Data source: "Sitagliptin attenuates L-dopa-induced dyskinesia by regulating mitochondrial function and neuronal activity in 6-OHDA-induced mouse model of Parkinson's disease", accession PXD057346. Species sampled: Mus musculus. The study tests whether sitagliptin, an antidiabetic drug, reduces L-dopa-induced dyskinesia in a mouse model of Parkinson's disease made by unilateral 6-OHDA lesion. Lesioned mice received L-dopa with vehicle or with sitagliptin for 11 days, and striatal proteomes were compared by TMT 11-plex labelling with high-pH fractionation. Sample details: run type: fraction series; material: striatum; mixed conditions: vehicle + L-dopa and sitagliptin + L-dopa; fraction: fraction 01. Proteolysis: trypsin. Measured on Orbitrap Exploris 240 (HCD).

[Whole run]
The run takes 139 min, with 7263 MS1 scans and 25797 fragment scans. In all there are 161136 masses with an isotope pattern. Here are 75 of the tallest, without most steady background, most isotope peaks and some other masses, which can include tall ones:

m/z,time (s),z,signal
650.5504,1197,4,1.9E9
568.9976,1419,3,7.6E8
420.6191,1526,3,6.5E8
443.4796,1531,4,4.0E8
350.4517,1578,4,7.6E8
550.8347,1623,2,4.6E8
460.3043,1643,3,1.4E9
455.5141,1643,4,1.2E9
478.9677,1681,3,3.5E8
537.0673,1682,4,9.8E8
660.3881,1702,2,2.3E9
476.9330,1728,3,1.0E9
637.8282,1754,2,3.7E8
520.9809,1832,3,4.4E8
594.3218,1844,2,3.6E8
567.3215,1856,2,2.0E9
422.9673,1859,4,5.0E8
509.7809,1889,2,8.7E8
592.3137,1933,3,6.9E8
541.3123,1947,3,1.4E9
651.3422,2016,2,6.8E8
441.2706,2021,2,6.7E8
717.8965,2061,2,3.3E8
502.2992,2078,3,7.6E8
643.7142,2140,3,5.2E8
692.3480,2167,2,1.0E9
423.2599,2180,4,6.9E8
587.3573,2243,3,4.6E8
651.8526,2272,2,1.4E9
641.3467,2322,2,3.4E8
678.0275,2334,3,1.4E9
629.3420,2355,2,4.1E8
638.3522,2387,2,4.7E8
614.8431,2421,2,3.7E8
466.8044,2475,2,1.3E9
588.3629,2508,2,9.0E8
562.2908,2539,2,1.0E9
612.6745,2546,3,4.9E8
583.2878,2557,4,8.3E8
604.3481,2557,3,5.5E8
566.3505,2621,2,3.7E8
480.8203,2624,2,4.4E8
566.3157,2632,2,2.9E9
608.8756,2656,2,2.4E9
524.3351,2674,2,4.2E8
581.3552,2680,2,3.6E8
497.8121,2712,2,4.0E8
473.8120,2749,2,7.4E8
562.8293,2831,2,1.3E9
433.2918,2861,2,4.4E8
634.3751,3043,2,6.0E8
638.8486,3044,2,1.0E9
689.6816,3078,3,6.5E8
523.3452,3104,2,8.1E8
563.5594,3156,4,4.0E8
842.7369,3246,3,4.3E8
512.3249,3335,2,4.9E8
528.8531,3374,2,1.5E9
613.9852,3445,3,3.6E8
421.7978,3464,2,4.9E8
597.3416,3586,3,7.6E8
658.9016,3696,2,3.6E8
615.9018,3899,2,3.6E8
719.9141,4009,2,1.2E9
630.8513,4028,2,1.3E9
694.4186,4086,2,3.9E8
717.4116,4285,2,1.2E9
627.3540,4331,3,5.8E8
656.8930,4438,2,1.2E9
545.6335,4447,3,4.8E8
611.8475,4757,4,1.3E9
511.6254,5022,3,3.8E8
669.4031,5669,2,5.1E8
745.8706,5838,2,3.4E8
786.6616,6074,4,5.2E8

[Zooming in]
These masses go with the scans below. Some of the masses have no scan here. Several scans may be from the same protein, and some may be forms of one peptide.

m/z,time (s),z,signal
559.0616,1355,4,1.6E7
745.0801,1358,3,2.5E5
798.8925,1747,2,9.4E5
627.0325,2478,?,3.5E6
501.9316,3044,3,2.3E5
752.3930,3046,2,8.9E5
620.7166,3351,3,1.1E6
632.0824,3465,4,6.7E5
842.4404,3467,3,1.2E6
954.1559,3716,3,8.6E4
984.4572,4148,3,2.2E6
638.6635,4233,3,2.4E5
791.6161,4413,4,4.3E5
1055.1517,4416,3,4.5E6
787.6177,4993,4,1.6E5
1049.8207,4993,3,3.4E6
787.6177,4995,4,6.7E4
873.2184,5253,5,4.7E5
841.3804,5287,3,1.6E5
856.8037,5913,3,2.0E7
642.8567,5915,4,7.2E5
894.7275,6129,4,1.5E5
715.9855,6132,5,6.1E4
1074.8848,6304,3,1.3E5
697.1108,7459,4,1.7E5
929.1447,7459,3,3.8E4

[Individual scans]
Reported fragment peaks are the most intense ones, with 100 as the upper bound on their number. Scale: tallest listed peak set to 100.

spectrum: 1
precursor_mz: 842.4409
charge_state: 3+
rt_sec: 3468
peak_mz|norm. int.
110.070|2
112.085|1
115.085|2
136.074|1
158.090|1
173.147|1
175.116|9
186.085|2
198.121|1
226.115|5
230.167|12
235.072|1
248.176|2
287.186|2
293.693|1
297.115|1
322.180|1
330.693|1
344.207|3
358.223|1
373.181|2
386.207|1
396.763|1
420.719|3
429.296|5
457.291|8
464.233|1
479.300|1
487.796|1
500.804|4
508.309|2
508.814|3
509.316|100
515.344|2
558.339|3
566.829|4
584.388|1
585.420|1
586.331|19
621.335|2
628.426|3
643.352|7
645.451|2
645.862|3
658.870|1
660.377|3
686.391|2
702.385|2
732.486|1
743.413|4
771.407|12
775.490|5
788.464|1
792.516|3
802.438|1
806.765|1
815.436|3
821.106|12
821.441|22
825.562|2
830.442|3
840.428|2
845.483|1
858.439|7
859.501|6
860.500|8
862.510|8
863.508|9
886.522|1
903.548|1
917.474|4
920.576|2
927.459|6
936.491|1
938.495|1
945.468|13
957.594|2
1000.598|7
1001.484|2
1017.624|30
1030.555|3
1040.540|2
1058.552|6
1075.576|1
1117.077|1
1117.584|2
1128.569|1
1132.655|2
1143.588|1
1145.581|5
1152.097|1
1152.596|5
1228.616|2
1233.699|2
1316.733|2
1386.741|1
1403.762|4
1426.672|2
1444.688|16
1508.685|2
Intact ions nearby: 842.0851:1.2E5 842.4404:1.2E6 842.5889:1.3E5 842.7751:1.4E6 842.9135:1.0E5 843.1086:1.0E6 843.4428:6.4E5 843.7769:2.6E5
Candidates:
1. (tmt)-GGLEGQSSISM(ox)TDPQFLK(tmt)R - almost certain, 99%
From: Leucine-rich repeat-containing protein 7 (Lrrc7, Q80TE7)
Ion assignments:
175.116: y1
645.451: y3
792.516: y4
396.763: y4^2+
920.576: y5
1017.624: y6
509.316: y6^2+
1132.655: y7
566.829: y7^2+
1233.699: y8
287.186: b1
344.207: b2
457.291: b3
586.331: b4
643.352: b5
771.407: b6
858.439: b7
945.468: b8
1058.552: b9
1145.581: b10
1508.685: b13
158.090: y1-NH3
515.344: y2-NH3
628.426: y3-NH3
775.490: y4-NH3
903.548: y5-NH3
1000.598: y6-NH3
500.804: y6-NH3^2+
1316.733: y9-CH4SO
1403.762: y10-CH4SO
840.428: b7-H2O
927.459: b8-H2O
1040.540: b9-H2O
1228.616: b11-CH4SO
1444.688: b13-CH4SO
429.296: a3
558.339: a4
743.413: a6
830.442: a7
917.474: a8
1030.555: a9
1117.584: a10
821.106: precursor-CH4SO^3+
186.085: GQ internal
198.121: PQ-CO internal
226.115: PQ internal
235.072: SM(ox) internal
373.181: PQF internal
112.085: imm(R-NH3)
230.167: tag ion
821.441: precursor-CH4SO^3+ isotope

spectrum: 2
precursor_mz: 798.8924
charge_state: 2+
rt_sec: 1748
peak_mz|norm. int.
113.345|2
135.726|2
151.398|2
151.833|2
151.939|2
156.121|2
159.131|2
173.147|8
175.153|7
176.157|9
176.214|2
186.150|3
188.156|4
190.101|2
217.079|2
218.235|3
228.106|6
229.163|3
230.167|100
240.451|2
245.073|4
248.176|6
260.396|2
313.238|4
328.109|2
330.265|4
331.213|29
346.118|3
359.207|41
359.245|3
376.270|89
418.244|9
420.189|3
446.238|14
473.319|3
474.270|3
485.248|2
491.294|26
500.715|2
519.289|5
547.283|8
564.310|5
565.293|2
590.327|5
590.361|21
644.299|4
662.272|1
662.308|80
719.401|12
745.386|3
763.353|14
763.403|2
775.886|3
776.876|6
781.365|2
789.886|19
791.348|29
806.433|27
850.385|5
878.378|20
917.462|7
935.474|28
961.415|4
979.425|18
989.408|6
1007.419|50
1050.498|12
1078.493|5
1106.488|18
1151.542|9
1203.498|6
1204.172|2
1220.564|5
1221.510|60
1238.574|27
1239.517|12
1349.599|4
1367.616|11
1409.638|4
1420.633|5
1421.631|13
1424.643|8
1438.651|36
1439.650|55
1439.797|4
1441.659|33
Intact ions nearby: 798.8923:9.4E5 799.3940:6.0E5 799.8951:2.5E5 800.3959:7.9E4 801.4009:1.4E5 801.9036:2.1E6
Candidates:
1. (tmt)-ESTDESEVDK(tmt) - almost certain, 99%
From: Leucine-rich repeat-containing protein 7 (Lrrc7, Q80TE7)
Ion assignments:
376.270: y1
491.294: y2
590.361: y3
719.401: y4
806.433: y5
935.474: y6
1050.498: y7
1151.542: y8
1238.574: y9
359.207: b1
446.238: b2
547.283: b3
662.308: b4
791.348: b5
878.378: b6
1007.419: b7
1106.488: b8
1221.510: b9
359.245: y1-NH3
474.270: y2-NH3
917.462: y6-H2O
1220.564: y9-H2O
644.299: b4-H2O
989.408: b7-H2O
1203.498: b9-H2O
331.213: a1
418.244: a2
519.289: a3
763.353: a5
850.385: a6
979.425: a7
1078.493: a8
789.886: precursor-H2O^2+
217.079: TD internal
245.073: DE internal
328.109: TDE-H2O internal
346.118: TDE internal
230.167: tag ion

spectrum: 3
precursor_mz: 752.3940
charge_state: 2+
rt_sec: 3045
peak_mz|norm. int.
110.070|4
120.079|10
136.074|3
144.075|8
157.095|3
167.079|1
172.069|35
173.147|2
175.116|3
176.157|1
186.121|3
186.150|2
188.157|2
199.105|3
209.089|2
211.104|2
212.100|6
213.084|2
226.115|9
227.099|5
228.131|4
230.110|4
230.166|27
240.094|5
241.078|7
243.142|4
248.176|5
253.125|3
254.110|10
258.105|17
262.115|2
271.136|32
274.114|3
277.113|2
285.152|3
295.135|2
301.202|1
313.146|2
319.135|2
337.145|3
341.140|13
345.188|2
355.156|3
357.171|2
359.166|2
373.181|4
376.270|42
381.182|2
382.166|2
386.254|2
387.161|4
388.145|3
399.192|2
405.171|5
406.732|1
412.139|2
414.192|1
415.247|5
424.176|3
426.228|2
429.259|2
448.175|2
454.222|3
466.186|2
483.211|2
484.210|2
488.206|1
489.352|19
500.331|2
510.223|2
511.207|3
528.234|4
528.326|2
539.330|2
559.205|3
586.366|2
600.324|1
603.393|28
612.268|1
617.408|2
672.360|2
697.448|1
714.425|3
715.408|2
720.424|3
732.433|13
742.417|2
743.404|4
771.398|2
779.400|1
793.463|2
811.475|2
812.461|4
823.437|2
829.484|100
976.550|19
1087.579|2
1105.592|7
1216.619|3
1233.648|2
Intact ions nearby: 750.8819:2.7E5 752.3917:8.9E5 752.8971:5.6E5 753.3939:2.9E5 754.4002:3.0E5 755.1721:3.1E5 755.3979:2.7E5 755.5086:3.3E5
Candidates:
1. NGVQEFPENIK(tmt) - almost certain, 99%
From: Leucine-rich repeat-containing protein 7 (Lrrc7, Q80TE7)
Ion assignments:
376.270: y1
489.352: y2
603.393: y3
732.433: y4
829.484: y5
415.247: y5^2+
976.550: y6
1105.592: y7
1233.648: y8
172.069: b2
271.136: b3
399.192: b4
528.234: b5
586.366: y3-NH3
714.425: y4-H2O
715.408: y4-NH3
811.475: y5-H2O
812.461: y5-NH3
406.732: y5-NH3^2+
1087.579: y7-H2O
1216.619: y8-NH3
253.125: b3-H2O
254.110: b3-NH3
381.182: b4-H2O
382.166: b4-NH3
510.223: b5-H2O
511.207: b5-NH3
144.075: a2
243.142: a3
157.095: GV internal
199.105: PE-CO internal
209.089: PE-H2O internal
227.099: PE internal
228.131: VQ internal
230.110: QE-CO internal
240.094: QE-H2O internal
258.105: QE internal
277.113: EF internal
285.152: GVQ internal
341.140: PEN internal
357.171: VQE internal
387.161: QEF-H2O internal
405.171: QEF internal
414.192: GVQE internal
454.222: PENI internal
488.206: FPEN internal
120.079: imm(F)
230.166: tag ion

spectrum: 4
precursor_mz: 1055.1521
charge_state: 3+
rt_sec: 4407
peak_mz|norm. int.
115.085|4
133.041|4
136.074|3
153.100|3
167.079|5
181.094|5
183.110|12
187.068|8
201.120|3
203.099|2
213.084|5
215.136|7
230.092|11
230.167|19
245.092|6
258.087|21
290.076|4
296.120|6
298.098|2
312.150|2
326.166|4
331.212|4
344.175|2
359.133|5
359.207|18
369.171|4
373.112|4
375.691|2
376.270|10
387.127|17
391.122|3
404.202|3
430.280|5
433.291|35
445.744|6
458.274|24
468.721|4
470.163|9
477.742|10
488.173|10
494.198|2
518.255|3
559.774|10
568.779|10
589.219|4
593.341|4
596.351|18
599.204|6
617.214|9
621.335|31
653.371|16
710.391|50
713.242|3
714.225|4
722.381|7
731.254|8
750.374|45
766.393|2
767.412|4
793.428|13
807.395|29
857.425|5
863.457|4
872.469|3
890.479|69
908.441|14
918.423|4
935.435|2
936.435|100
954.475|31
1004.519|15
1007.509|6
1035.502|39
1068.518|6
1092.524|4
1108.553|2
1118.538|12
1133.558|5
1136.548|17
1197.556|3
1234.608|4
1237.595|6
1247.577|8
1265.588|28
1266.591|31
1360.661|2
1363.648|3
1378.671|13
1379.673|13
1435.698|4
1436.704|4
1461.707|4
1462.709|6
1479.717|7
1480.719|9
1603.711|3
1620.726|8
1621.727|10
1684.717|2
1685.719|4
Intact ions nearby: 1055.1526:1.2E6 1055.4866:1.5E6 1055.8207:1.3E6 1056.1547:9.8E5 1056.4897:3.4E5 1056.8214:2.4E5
Candidates:
1. (tmt)-EVYEGEVTELTPC(cam)ETENPM(ox)GGYGK(tmt) - almost certain, 99%
From: RuvB-like 1 (Ruvbl1, P60122)
Ion assignments:
376.270: y1
433.291: y2
596.351: y3
653.371: y4
710.391: y5
857.425: y6
954.475: y7
477.742: y7^2+
1068.518: y8
1197.556: y9
1684.717: y13
359.207: b1
458.274: b2
621.335: b3
750.374: b4
807.395: b5
936.435: b6
1035.502: b7
1136.548: b8
1265.588: b9
1378.671: b10
1479.717: b11
793.428: y6-CH4SO
890.479: y7-CH4SO
445.744: y7-CH4SO^2+
1004.519: y8-CH4SO
1133.558: y9-CH4SO
1234.608: y10-CH4SO
1363.648: y11-CH4SO
1620.726: y13-CH4SO
918.423: b6-H2O
1118.538: b8-H2O
1247.577: b9-H2O
1360.661: b10-H2O
1461.707: b11-H2O
331.212: a1
430.280: a2
593.341: a3
722.381: a4
908.441: a6
1007.509: a7
1108.553: a8
1237.595: a9
183.110: VT-H2O internal
187.068: EG internal
201.120: VT internal
215.136: LT internal
230.092: PC(cam)-CO internal
245.092: PM(ox) internal
258.087: PC(cam) internal
290.076: C(cam)E internal
326.166: TEL-H2O internal
344.175: TEL internal
359.133: TPC(cam) internal
373.112: C(cam)ET-H2O internal
387.127: PC(cam)E internal
391.122: C(cam)ET internal
488.173: TPC(cam)E internal
617.214: PC(cam)ETE internal
731.254: PC(cam)ETEN internal
133.041: imm(C(cam))
136.074: imm(Y)
230.167: tag ion
1266.591: b9 isotope
1379.673: b10 isotope
1462.709: b11-H2O isotope
1480.719: b11 isotope
1621.727: y13-CH4SO isotope
1685.719: y13 isotope

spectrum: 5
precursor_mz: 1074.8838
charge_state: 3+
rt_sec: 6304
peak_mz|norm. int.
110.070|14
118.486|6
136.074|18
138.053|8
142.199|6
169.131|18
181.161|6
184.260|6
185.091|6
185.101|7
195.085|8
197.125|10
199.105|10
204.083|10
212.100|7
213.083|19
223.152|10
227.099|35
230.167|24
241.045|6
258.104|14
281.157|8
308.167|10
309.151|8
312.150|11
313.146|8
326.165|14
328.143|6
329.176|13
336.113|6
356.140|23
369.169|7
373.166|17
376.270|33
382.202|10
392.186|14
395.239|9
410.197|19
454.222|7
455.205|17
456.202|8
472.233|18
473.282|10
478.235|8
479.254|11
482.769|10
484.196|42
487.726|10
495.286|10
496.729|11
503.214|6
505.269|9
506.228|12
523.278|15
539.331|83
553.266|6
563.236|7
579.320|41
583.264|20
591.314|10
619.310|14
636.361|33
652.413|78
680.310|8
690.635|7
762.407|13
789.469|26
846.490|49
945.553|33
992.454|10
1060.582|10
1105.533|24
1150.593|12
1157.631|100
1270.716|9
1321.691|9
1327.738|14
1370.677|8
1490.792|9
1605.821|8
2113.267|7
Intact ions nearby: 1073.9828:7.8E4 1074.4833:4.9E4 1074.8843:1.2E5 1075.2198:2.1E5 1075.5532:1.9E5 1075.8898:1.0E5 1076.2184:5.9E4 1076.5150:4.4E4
Candidates:
1. VPEEQPPNTLIGSLAADYGLPDVGHLYK(tmt) - almost certain, 99%
From: Protocadherin 1 (Pcdh1, Q8CFX3)
Ion assignments:
376.270: y1
539.331: y2
652.413: y3
789.469: y4
395.239: y4^2+
846.490: y5
945.553: y6
473.282: y6^2+
1060.582: y7
1157.631: y8
579.320: y8^2+
1270.716: y9
1327.738: y10
1490.792: y11
1605.821: y12
197.125: b2
326.165: b3
455.205: b4
583.264: b5
680.310: b6
992.454: b9
1105.533: b10
169.131: a2
195.085: GH internal
199.105: PE-CO internal
212.100: PN internal
213.083: PD internal
227.099: PE internal
258.104: EQ internal
308.167: GHL internal
309.151: PPN internal
312.150: PDV internal
313.146: PNT internal
329.176: NTL internal
336.113: DYG internal
356.140: PEE internal
369.169: PDVG internal
410.197: PPNT internal
484.196: PEEQ internal
506.228: PDVGH internal
523.278: PPNTL internal
619.310: PDVGHL internal
636.361: PPNTLI internal
110.070: imm(H)
136.074: imm(Y)
230.167: tag ion

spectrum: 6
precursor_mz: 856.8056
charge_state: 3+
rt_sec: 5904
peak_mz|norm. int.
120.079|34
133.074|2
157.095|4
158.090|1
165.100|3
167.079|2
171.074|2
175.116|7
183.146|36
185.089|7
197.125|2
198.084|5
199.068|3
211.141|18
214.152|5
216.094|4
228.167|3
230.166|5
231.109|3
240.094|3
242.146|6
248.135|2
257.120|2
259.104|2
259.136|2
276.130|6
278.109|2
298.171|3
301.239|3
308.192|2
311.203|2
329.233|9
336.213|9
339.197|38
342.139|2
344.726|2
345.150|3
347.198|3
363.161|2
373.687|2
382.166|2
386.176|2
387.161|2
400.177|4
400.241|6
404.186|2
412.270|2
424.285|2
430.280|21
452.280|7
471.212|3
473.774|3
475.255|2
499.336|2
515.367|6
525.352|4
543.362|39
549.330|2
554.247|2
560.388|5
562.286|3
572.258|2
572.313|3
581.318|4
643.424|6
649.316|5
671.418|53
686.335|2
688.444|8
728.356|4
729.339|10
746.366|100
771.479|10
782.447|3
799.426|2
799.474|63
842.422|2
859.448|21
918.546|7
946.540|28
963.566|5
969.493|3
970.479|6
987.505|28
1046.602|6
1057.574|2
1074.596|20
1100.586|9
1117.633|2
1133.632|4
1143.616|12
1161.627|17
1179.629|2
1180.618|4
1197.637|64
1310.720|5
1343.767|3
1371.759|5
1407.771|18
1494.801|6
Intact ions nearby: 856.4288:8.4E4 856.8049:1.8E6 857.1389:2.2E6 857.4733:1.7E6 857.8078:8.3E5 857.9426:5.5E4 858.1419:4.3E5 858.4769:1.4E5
Candidates:
1. (tmt)-VTIQQFQSPLPIQIPSSQATR - almost certain, 99%
From: Leucine-rich repeat-containing protein 7 (Lrrc7, Q80TE7)
Ion assignments:
175.116: y1
347.198: y3
475.255: y4
562.286: y5
649.316: y6
746.366: y7
373.687: y7^2+
859.448: y8
987.505: y9
1100.586: y10
1197.637: y11
1310.720: y12
1407.771: y13
1494.801: y14
329.233: b1
430.280: b2
543.362: b3
671.418: b4
799.474: b5
946.540: b6
1074.596: b7
1161.627: b8
1371.759: b10
158.090: y1-NH3
259.136: y2-NH3
165.100: y3-H2O^2+
728.356: y7-H2O
729.339: y7-NH3
842.422: y8-NH3
969.493: y9-H2O
970.479: y9-NH3
1179.629: y11-H2O
1180.618: y11-NH3
412.270: b2-H2O
525.352: b3-H2O
782.447: b5-NH3
1057.574: b7-NH3
1143.616: b8-H2O
301.239: a1
515.367: a3
643.424: a4
771.479: a5
918.546: a6
1046.602: a7
1133.632: a8
1343.767: a10
157.095: SP-CO internal
167.079: SP-H2O internal
183.146: PL-CO internal
185.089: SP internal
198.084: QS-H2O internal
211.141: PL internal
214.152: IQ-CO internal
216.094: QS internal
242.146: IQ internal
248.135: QF-CO internal
257.120: QQ internal
276.130: QF internal
298.171: SPL internal
308.192: PLP internal
339.197: PIQ internal
345.150: FQS-H2O internal
363.161: FQS internal
400.177: PSSQ internal
404.186: QQF internal
452.280: LPIQ internal
471.212: PSSQA internal
549.330: PLPIQ internal
572.258: PSSQAT internal
120.079: imm(F)
230.166: tag ion

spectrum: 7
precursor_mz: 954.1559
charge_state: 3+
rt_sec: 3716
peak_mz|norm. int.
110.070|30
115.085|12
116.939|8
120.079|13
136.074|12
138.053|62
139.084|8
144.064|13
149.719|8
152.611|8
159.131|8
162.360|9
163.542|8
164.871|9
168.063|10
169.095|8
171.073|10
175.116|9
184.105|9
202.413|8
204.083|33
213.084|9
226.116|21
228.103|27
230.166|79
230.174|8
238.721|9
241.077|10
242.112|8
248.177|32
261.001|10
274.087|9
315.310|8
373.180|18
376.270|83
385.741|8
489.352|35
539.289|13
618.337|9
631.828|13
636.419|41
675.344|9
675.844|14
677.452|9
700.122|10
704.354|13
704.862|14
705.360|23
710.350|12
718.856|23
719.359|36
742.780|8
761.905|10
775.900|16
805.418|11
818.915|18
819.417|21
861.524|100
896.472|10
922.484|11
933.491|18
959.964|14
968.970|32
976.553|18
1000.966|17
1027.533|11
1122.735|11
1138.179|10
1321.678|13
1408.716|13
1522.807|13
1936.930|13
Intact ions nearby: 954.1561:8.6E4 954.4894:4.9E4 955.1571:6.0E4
Candidates:
1. (tmt)-ATYRGGLEGQSSISM(ox)TDPQFLK(tmt) - highly likely, 90%
From: Leucine-rich repeat-containing protein 7 (Lrrc7, Q80TE7)
Ion assignments:
376.270: y1
489.352: y2
636.419: y3
861.524: y5
976.553: y6
539.289: b8^2+
631.828: b10^2+
675.344: b11^2+
718.856: b12^2+
818.915: b14^2+
710.350: b12-NH3^2+
373.180: PQF internal
120.079: imm(F)
136.074: imm(Y)
230.166: tag ion
675.844: b11^2+ isotope
719.359: b12^2+ isotope
819.417: b14^2+ isotope

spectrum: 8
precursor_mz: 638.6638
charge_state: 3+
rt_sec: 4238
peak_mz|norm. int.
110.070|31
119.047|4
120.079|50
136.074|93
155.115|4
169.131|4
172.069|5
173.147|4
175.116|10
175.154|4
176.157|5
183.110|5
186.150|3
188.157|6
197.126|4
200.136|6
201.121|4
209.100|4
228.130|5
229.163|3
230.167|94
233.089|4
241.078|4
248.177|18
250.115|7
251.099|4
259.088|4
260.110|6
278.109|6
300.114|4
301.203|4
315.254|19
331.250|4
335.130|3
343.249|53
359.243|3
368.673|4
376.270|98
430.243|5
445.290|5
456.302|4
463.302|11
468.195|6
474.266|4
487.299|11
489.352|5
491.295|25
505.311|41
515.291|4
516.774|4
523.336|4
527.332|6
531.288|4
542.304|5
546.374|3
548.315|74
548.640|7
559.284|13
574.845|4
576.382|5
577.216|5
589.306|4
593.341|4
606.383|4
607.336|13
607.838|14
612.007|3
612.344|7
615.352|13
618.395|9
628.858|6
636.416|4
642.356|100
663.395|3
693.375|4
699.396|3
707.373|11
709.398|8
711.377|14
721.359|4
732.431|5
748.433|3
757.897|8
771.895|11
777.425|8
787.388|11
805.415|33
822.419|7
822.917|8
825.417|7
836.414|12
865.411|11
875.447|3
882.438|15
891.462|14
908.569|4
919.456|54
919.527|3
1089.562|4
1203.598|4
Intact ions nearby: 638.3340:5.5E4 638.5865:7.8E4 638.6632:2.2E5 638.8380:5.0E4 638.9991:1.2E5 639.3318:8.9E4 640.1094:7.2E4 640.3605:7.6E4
Candidates:
1. (tmt)-IPSDYNLGNYGDK(tmt) - almost certain, 99%
From: Leucine-rich repeat-containing protein 7 (Lrrc7, Q80TE7)
Ion assignments:
376.270: y1
491.295: y2
548.315: y3
711.377: y4
825.417: y5
882.438: y6
343.249: b1
527.332: b3
642.356: b4
805.415: b5
919.456: b6
1089.562: b8
1203.598: b9
359.243: y1-NH3
474.266: y2-NH3
531.288: y3-NH3
865.411: y6-NH3
315.254: a1
777.425: a5
891.462: a6
172.069: GN internal
200.136: NL-CO internal
228.130: NL internal
250.115: YN-CO internal
278.109: YN internal
300.114: PSD internal
335.130: GNY internal
577.216: PSDYN internal
136.074: imm(Y)
230.167: tag ion

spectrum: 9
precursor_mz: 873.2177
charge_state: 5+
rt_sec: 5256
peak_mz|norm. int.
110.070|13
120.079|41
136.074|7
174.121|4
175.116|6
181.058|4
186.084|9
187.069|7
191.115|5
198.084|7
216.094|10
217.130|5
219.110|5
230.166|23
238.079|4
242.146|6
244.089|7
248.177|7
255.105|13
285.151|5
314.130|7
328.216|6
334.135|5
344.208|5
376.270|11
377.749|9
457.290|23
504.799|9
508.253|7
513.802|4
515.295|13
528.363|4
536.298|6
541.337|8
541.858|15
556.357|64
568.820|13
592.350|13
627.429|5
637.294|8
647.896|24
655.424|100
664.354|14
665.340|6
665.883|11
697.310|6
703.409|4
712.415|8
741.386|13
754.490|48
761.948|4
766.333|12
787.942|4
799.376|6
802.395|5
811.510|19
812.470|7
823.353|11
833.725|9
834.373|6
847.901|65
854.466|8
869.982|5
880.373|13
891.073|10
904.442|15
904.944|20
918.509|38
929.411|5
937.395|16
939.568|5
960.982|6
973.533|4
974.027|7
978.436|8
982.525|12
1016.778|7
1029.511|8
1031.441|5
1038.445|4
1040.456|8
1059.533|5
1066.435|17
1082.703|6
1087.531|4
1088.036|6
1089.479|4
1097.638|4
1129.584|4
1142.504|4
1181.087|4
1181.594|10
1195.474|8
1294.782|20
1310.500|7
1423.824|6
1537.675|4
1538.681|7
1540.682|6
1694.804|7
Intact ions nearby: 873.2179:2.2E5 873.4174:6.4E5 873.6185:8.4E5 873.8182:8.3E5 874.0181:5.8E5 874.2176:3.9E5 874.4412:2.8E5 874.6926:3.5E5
Candidates:
1. (tmt)-NLVVVGQSAFADFDGDGHMDHLLPGC(cam)EDK(tmt)DC(cam)QK(tmt) - almost certain, 99%
From: T-cell immunomodulatory protein (Itfg1, Q99KW9)
Ion assignments:
376.270: y1
664.354: y3
568.820: y5^2+
799.376: y9^2+
1694.804: y10
847.901: y10^2+
904.442: y11^2+
960.982: y12^2+
1029.511: y13^2+
344.208: b1
457.290: b2
556.357: b3
655.424: b4
754.490: b5
811.510: b6
939.568: b7
1097.638: b9
528.363: a3
627.429: a4
186.084: GQ internal
187.069: AD internal
191.115: AF-CO internal
198.084: QS-H2O internal
216.094: QS internal
219.110: AF internal
285.151: VGQ internal
334.135: FAD internal
110.070: imm(H)
120.079: imm(F)
230.166: tag ion
904.944: y11^2+ isotope

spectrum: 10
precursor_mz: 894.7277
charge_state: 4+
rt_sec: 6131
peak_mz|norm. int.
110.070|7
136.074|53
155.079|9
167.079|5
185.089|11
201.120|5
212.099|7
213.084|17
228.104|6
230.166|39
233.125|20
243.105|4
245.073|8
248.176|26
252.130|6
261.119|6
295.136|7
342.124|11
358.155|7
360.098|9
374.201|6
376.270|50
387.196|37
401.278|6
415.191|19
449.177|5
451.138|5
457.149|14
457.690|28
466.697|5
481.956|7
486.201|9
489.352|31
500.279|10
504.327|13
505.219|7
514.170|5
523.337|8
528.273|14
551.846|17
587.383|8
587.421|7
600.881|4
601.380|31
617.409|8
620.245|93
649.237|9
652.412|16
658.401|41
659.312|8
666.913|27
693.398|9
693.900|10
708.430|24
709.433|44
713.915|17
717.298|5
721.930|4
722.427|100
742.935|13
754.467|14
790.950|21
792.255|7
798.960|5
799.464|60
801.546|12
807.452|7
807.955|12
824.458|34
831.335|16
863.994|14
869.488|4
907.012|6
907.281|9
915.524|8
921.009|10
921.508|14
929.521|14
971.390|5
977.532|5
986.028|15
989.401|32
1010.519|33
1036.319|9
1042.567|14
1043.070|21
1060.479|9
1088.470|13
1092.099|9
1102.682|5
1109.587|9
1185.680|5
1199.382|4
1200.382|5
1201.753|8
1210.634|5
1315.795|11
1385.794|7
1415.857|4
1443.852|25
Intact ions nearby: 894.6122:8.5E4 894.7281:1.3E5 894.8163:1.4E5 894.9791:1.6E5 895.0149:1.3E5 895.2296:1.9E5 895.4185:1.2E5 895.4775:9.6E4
Candidates:
1. (tmt)-K(tmt)ITPFGVNQPGPYIMYTTVDAN(deam)GYLK(tmt) - almost certain, 99%
From: T-cell immunomodulatory protein (Itfg1, Q99KW9)
Ion assignments:
376.270: y1
489.352: y2
652.412: y3
709.433: y4
824.458: y5
1010.519: y7
1109.587: y8
1210.634: y9
587.421: b1
801.546: b3
401.278: b3^2+
523.337: b5^2+
1102.682: b6
551.846: b6^2+
1201.753: b7
601.380: b7^2+
1315.795: b8
658.401: b8^2+
1443.852: b9
722.427: b9^2+
799.464: b11^2+
929.521: b13^2+
713.915: b9-NH3^2+
790.950: b11-NH3^2+
921.009: b13-NH3^2+
1042.567: b15-H2O^2+
1043.070: b15-NH3^2+
1415.857: a9
155.079: PG internal
201.120: TV internal
233.125: PY-CO internal
243.105: NQ internal
252.130: PGP internal
261.119: PY internal
374.201: PYI internal
415.191: PGPY internal
528.273: PGPYI internal
659.312: PGPYIM internal
136.074: imm(Y)
230.166: tag ion
921.508: b13-NH3^2+ isotope

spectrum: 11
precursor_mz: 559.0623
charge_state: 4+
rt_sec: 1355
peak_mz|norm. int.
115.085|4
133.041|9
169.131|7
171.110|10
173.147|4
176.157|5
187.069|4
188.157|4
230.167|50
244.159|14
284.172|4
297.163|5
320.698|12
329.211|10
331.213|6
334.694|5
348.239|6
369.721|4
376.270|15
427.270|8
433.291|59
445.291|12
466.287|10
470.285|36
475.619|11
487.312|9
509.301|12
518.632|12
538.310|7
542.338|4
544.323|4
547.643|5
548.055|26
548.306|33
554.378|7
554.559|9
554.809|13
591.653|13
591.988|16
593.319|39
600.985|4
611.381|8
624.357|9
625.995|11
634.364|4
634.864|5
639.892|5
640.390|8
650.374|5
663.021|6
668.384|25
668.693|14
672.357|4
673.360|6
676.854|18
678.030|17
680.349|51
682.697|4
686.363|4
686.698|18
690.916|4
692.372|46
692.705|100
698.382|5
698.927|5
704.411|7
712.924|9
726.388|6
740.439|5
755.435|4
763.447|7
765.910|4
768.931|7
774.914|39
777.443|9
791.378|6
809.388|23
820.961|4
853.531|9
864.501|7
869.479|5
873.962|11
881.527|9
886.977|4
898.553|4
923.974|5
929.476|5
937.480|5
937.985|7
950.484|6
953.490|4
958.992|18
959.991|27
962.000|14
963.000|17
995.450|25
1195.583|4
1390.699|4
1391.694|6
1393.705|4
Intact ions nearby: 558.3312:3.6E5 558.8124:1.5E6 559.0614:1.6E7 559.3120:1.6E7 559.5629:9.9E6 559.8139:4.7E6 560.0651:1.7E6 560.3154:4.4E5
Candidates:
1. (tmt)-TRPTPVK(tmt)GEESC(cam)GK(tmt) - almost certain, 99%
From: Leucine-rich repeat-containing protein 7 (Lrrc7, Q80TE7)
Ion assignments:
376.270: y1
433.291: y2
593.319: y3
297.163: y3^2+
680.349: y4
809.388: y5
995.450: y7
676.854: y8^2+
726.388: y9^2+
774.914: y10^2+
873.962: y12^2+
331.213: b1
487.312: b2
244.159: b2^2+
881.527: b6
712.924: b9^2+
475.619: b9^3+
777.443: b10^2+
518.632: b10^3+
820.961: b11^2+
547.643: b11^3+
600.985: b12^3+
929.476: b13^2+
791.378: y5-H2O
765.910: y10-H2O^2+
470.285: b2-NH3
284.172: b3-NH3^2+
668.384: b4-NH3
334.694: b4-NH3^2+
864.501: b6-NH3
611.381: b7-NH3^2+
639.892: b8-NH3^2+
704.411: b9-NH3^2+
768.931: b10-NH3^2+
853.531: a6
554.559: precursor-H2O^4+
554.809: precursor-NH3^4+
187.069: GE internal
544.323: K(tmt)GE internal
554.378: PVK(tmt) internal
673.360: K(tmt)GEE internal
740.439: PVK(tmt)GE internal
869.479: PVK(tmt)GEE internal
133.041: imm(C(cam))
230.167: tag ion

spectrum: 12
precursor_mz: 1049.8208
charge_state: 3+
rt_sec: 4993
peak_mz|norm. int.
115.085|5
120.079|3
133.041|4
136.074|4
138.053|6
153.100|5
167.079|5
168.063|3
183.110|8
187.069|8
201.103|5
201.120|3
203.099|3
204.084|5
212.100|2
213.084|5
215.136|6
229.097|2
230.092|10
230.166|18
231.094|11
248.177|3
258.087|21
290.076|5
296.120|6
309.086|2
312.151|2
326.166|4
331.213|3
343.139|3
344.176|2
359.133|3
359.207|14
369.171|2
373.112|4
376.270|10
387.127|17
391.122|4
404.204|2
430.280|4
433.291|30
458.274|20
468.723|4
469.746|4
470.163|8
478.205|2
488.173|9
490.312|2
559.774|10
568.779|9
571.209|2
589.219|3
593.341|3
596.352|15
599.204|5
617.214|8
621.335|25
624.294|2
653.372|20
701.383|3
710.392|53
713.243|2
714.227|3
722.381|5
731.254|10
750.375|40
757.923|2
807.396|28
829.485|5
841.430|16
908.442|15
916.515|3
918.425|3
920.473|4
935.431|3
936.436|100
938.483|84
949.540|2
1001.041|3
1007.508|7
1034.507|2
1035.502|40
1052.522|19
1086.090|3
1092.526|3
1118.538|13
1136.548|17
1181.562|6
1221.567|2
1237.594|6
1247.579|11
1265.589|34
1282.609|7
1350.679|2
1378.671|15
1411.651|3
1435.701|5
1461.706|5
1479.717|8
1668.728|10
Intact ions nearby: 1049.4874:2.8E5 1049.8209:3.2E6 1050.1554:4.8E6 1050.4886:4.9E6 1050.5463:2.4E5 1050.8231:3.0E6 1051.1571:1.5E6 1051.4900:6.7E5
Relative to scan 4, the neutral mass is about 15.99 Da lighter. The peaks in common include scan 4's b9, b10, b11, y1, y2, y3, y4 and y5. Moved by the same mass, divided by the ion's charge: that scan's y6 to 841.430, y7 to 938.483, y7^2+ to 469.746, y8 to 1052.522, y9 to 1181.562.
Candidates:
1. (tmt)-EVYEGEVTELTPC(cam)ETENPMGGYGK(tmt) - almost certain, 99%
From: RuvB-like 1 (Ruvbl1, P60122)
Ion assignments:
376.270: y1
433.291: y2
596.352: y3
653.372: y4
710.392: y5
841.430: y6
938.483: y7
469.746: y7^2+
1052.522: y8
1181.562: y9
1282.609: y10
1411.651: y11
1668.728: y13
359.207: b1
458.274: b2
621.335: b3
750.375: b4
807.396: b5
936.436: b6
1035.502: b7
1136.548: b8
1265.589: b9
1378.671: b10
1479.717: b11
918.425: b6-H2O
1118.538: b8-H2O
1247.579: b9-H2O
1461.706: b11-H2O
331.213: a1
430.280: a2
593.341: a3
722.381: a4
908.442: a6
1007.508: a7
1237.594: a9
1350.679: a10
183.110: VT-H2O internal
187.069: EG internal
201.103: PM-CO internal
201.120: VT internal
203.099: TE-CO internal
212.100: NP internal
213.084: TE-H2O internal
215.136: LT internal
229.097: PM internal
230.092: PC(cam)-CO internal
231.094: TE internal
258.087: PC(cam) internal
290.076: C(cam)E internal
326.166: TEL-H2O internal
343.139: NPM internal
344.176: TEL internal
359.133: TPC(cam) internal
373.112: C(cam)ET-H2O internal
387.127: PC(cam)E internal
391.122: C(cam)ET internal
488.173: TPC(cam)E internal
617.214: PC(cam)ETE internal
731.254: PC(cam)ETEN internal
133.041: imm(C(cam))
136.074: imm(Y)
230.166: tag ion

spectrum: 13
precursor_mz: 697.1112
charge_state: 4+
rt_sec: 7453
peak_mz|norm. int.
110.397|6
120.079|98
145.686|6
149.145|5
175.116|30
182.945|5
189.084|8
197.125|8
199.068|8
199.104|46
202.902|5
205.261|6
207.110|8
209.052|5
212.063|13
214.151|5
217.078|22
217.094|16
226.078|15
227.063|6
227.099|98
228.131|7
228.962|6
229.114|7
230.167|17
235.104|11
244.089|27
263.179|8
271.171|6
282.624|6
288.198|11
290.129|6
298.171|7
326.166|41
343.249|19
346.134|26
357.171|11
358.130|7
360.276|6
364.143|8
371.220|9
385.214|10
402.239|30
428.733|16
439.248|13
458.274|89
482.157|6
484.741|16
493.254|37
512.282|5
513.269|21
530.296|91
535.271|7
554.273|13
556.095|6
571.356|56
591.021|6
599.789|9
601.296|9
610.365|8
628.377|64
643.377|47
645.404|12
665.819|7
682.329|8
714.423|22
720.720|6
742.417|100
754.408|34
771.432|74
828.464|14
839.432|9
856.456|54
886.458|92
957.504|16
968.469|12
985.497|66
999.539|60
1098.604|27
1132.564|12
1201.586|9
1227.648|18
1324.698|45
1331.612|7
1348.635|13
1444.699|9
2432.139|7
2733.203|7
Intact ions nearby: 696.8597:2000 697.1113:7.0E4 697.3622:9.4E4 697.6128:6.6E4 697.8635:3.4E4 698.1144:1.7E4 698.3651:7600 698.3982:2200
Candidates:
1. (tmt)-LDLGNNEFSELPEVLDQIQNLR - almost certain, 99%
From: Leucine-rich repeat-containing protein 7 (Lrrc7, Q80TE7)
Ion assignments:
175.116: y1
288.198: y2
402.239: y3
530.296: y4
643.377: y5
771.432: y6
886.458: y7
999.539: y8
1098.604: y9
1227.648: y10
1324.698: y11
343.249: b1
458.274: b2
571.356: b3
628.377: b4
742.417: b5
856.456: b6
985.497: b7
1132.564: b8
1348.635: b10
271.171: y2-NH3
385.214: y3-NH3
512.282: y4-H2O
513.269: y4-NH3
754.408: y6-NH3
610.365: b4-H2O
839.432: b6-NH3
968.469: b7-NH3
1201.586: b9-H2O
1331.612: b10-NH3
1444.699: b11-NH3
714.423: a5
828.464: a6
957.504: a7
189.084: SE-CO internal
199.068: SE-H2O internal
199.104: PE-CO internal
207.110: FS-CO internal
217.078: SE internal
217.094: FS-H2O internal
226.078: NE-H2O internal
227.099: PE internal
228.131: NL internal
229.114: DL internal
235.104: FS internal
244.089: NE internal
326.166: PEV internal
346.134: EFS-H2O internal
357.171: LDQ internal
358.130: NNE internal
364.143: EFS internal
439.248: LPEV internal
554.273: PEVLD internal
682.329: PEVLDQ internal
120.079: imm(F)
230.167: tag ion

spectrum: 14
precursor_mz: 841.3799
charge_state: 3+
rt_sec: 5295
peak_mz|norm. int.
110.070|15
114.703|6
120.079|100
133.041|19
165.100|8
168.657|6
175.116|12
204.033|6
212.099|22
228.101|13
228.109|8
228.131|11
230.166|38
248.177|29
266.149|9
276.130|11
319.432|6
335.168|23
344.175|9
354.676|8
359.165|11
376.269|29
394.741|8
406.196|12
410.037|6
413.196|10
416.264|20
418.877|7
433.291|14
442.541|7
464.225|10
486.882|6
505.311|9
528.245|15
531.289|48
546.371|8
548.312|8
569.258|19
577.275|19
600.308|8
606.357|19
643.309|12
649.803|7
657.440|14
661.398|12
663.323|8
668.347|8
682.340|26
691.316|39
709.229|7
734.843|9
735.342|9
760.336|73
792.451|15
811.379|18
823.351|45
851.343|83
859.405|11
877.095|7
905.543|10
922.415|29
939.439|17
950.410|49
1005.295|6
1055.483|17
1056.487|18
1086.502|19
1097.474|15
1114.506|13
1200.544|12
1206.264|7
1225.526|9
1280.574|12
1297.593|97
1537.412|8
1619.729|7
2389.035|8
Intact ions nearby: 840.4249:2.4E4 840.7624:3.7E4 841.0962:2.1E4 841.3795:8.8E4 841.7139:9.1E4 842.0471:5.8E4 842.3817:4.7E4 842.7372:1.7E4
Candidates:
1. (tmt)-SVDC(cam)C(cam)VFQPNFQELYSGSR - almost certain, 99%
From: DNA excision repair protein ERCC-8 (Ercc8, Q8CFD5)
Ion assignments:
175.116: y1
406.196: y4
569.258: y5
682.340: y6
811.379: y7
939.439: y8
1086.502: y9
1200.544: y10
1297.593: y11
416.264: b2
531.289: b3
691.316: b4
851.343: b5
950.410: b6
1097.474: b7
1225.526: b8
276.130: y5-H2O^2+
922.415: y8-NH3
1280.574: y11-NH3
663.323: a4
823.351: a5
212.099: PN internal
359.165: PNF internal
120.079: imm(F)
133.041: imm(C(cam))
230.166: tag ion

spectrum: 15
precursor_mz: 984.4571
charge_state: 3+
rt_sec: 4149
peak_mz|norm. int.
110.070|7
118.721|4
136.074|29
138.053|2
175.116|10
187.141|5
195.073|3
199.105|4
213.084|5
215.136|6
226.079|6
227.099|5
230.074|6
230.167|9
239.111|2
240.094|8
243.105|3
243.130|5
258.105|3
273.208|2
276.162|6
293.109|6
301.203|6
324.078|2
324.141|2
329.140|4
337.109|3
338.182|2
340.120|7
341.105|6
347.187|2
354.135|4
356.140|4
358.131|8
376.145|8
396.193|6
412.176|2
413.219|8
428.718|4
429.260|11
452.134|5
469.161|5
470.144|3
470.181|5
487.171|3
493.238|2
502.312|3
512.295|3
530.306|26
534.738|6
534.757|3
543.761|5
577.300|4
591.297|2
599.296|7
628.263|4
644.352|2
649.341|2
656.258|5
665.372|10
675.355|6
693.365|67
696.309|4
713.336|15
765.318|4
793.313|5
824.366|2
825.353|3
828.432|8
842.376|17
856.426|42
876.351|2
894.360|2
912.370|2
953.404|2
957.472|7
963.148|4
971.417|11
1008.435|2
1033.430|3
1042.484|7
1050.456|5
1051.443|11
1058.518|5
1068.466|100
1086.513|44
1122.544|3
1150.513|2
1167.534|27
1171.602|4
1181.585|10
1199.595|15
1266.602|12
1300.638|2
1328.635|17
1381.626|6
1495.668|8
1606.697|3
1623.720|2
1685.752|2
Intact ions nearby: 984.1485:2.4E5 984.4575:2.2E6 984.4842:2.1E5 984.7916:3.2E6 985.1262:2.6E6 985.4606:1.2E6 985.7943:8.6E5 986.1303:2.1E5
Candidates:
1. (tmt)-AQTYYETLEQNDVVPEENWHTR - almost certain, 99%
From: DENN domain-containing protein 5A (Dennd5a, Q6PAL8)
Ion assignments:
175.116: y1
276.162: y2
413.219: y3
599.296: y4
713.336: y5
842.376: y6
971.417: y7
1068.466: y8
534.738: y8^2+
1167.534: y9
1266.602: y10
1381.626: y11
1495.668: y12
1623.720: y13
301.203: b1
429.260: b2
530.306: b3
693.365: b4
856.426: b5
1086.513: b7
1199.595: b8
1328.635: b9
1685.752: b12
396.193: y3-NH3
696.309: y5-NH3
824.366: y6-H2O
825.353: y6-NH3
953.404: y7-H2O
1050.456: y8-H2O
1051.443: y8-NH3
1150.513: y9-NH3
1606.697: y13-NH3
512.295: b3-H2O
675.355: b4-H2O
1181.585: b8-H2O
273.208: a1
502.312: a3
665.372: a4
828.432: a5
1058.518: a7
1171.602: a8
1300.638: a9
187.141: TL-CO internal
199.105: PE-CO internal
215.136: TL internal
227.099: PE internal
230.074: ND internal
239.111: HT internal
240.094: EQ-H2O internal
243.105: QN internal
243.130: LE internal
258.105: EQ internal
293.109: YE internal
324.141: WH internal
329.140: NDV internal
356.140: PEE internal
358.131: QND internal
470.181: PEEN internal
487.171: EQND internal
656.258: PEENW internal
793.313: PEENWH internal
110.070: imm(H)
136.074: imm(Y)
230.167: tag ion

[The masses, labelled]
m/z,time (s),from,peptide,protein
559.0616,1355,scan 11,(tmt)-TRPTPVK(tmt)GEESC(cam)GK(tmt),Lrrc7
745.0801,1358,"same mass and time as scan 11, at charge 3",(tmt)-TRPTPVK(tmt)GEESC(cam)GK(tmt),Lrrc7
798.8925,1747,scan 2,(tmt)-ESTDESEVDK(tmt),Lrrc7
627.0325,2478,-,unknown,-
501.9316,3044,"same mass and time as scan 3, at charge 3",NGVQEFPENIK(tmt),Lrrc7
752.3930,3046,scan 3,NGVQEFPENIK(tmt),Lrrc7
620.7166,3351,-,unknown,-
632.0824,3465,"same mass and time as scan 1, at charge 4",(tmt)-GGLEGQSSISM(ox)TDPQFLK(tmt)R,Lrrc7
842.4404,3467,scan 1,(tmt)-GGLEGQSSISM(ox)TDPQFLK(tmt)R,Lrrc7
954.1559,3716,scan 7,(tmt)-ATYRGGLEGQSSISM(ox)TDPQFLK(tmt),Lrrc7
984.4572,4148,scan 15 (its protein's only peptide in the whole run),(tmt)-AQTYYETLEQNDVVPEENWHTR,Dennd5a (rests on one peptide)
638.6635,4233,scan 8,(tmt)-IPSDYNLGNYGDK(tmt),Lrrc7
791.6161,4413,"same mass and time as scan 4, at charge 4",(tmt)-EVYEGEVTELTPC(cam)ETENPM(ox)GGYGK(tmt),Ruvbl1
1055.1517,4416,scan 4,(tmt)-EVYEGEVTELTPC(cam)ETENPM(ox)GGYGK(tmt),Ruvbl1
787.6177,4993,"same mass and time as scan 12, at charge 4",(tmt)-EVYEGEVTELTPC(cam)ETENPMGGYGK(tmt),Ruvbl1
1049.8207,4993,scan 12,(tmt)-EVYEGEVTELTPC(cam)ETENPMGGYGK(tmt),Ruvbl1
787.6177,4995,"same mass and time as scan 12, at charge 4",(tmt)-EVYEGEVTELTPC(cam)ETENPMGGYGK(tmt),Ruvbl1
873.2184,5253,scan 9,(tmt)-NLVVVGQSAFADFDGDGHMDHLLPGC(cam)EDK(tmt)DC(cam)QK(tmt),Itfg1
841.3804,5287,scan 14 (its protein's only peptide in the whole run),(tmt)-SVDC(cam)C(cam)VFQPNFQELYSGSR,Ercc8 (rests on one peptide)
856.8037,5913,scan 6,(tmt)-VTIQQFQSPLPIQIPSSQATR,Lrrc7
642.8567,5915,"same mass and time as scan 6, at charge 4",(tmt)-VTIQQFQSPLPIQIPSSQATR,Lrrc7
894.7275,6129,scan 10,(tmt)-K(tmt)ITPFGVNQPGPYIMYTTVDAN(deam)GYLK(tmt),Itfg1
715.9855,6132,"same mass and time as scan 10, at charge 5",(tmt)-K(tmt)ITPFGVNQPGPYIMYTTVDAN(deam)GYLK(tmt),Itfg1
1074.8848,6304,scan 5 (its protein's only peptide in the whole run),VPEEQPPNTLIGSLAADYGLPDVGHLYK(tmt),Pcdh1 (rests on one peptide)
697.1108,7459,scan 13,(tmt)-LDLGNNEFSELPEVLDQIQNLR,Lrrc7
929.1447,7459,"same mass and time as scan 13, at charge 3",(tmt)-LDLGNNEFSELPEVLDQIQNLR,Lrrc7

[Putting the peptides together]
- Scans 1, 2, 3, 6, 7, 8, 11 and 13: 8 peptides of Leucine-rich repeat-containing protein 7 (Lrrc7, Q80TE7). These scans cover residues 102-112, 189-210, 665-674, 1146-1168, 1231-1243, 1252-1265 and 1356-1376 of its 1490 residues.
- Scans 9 and 10: 2 peptides of T-cell immunomodulatory protein (Itfg1, Q99KW9). These scans cover residues 253-285 and 454-479 of its 610 residues.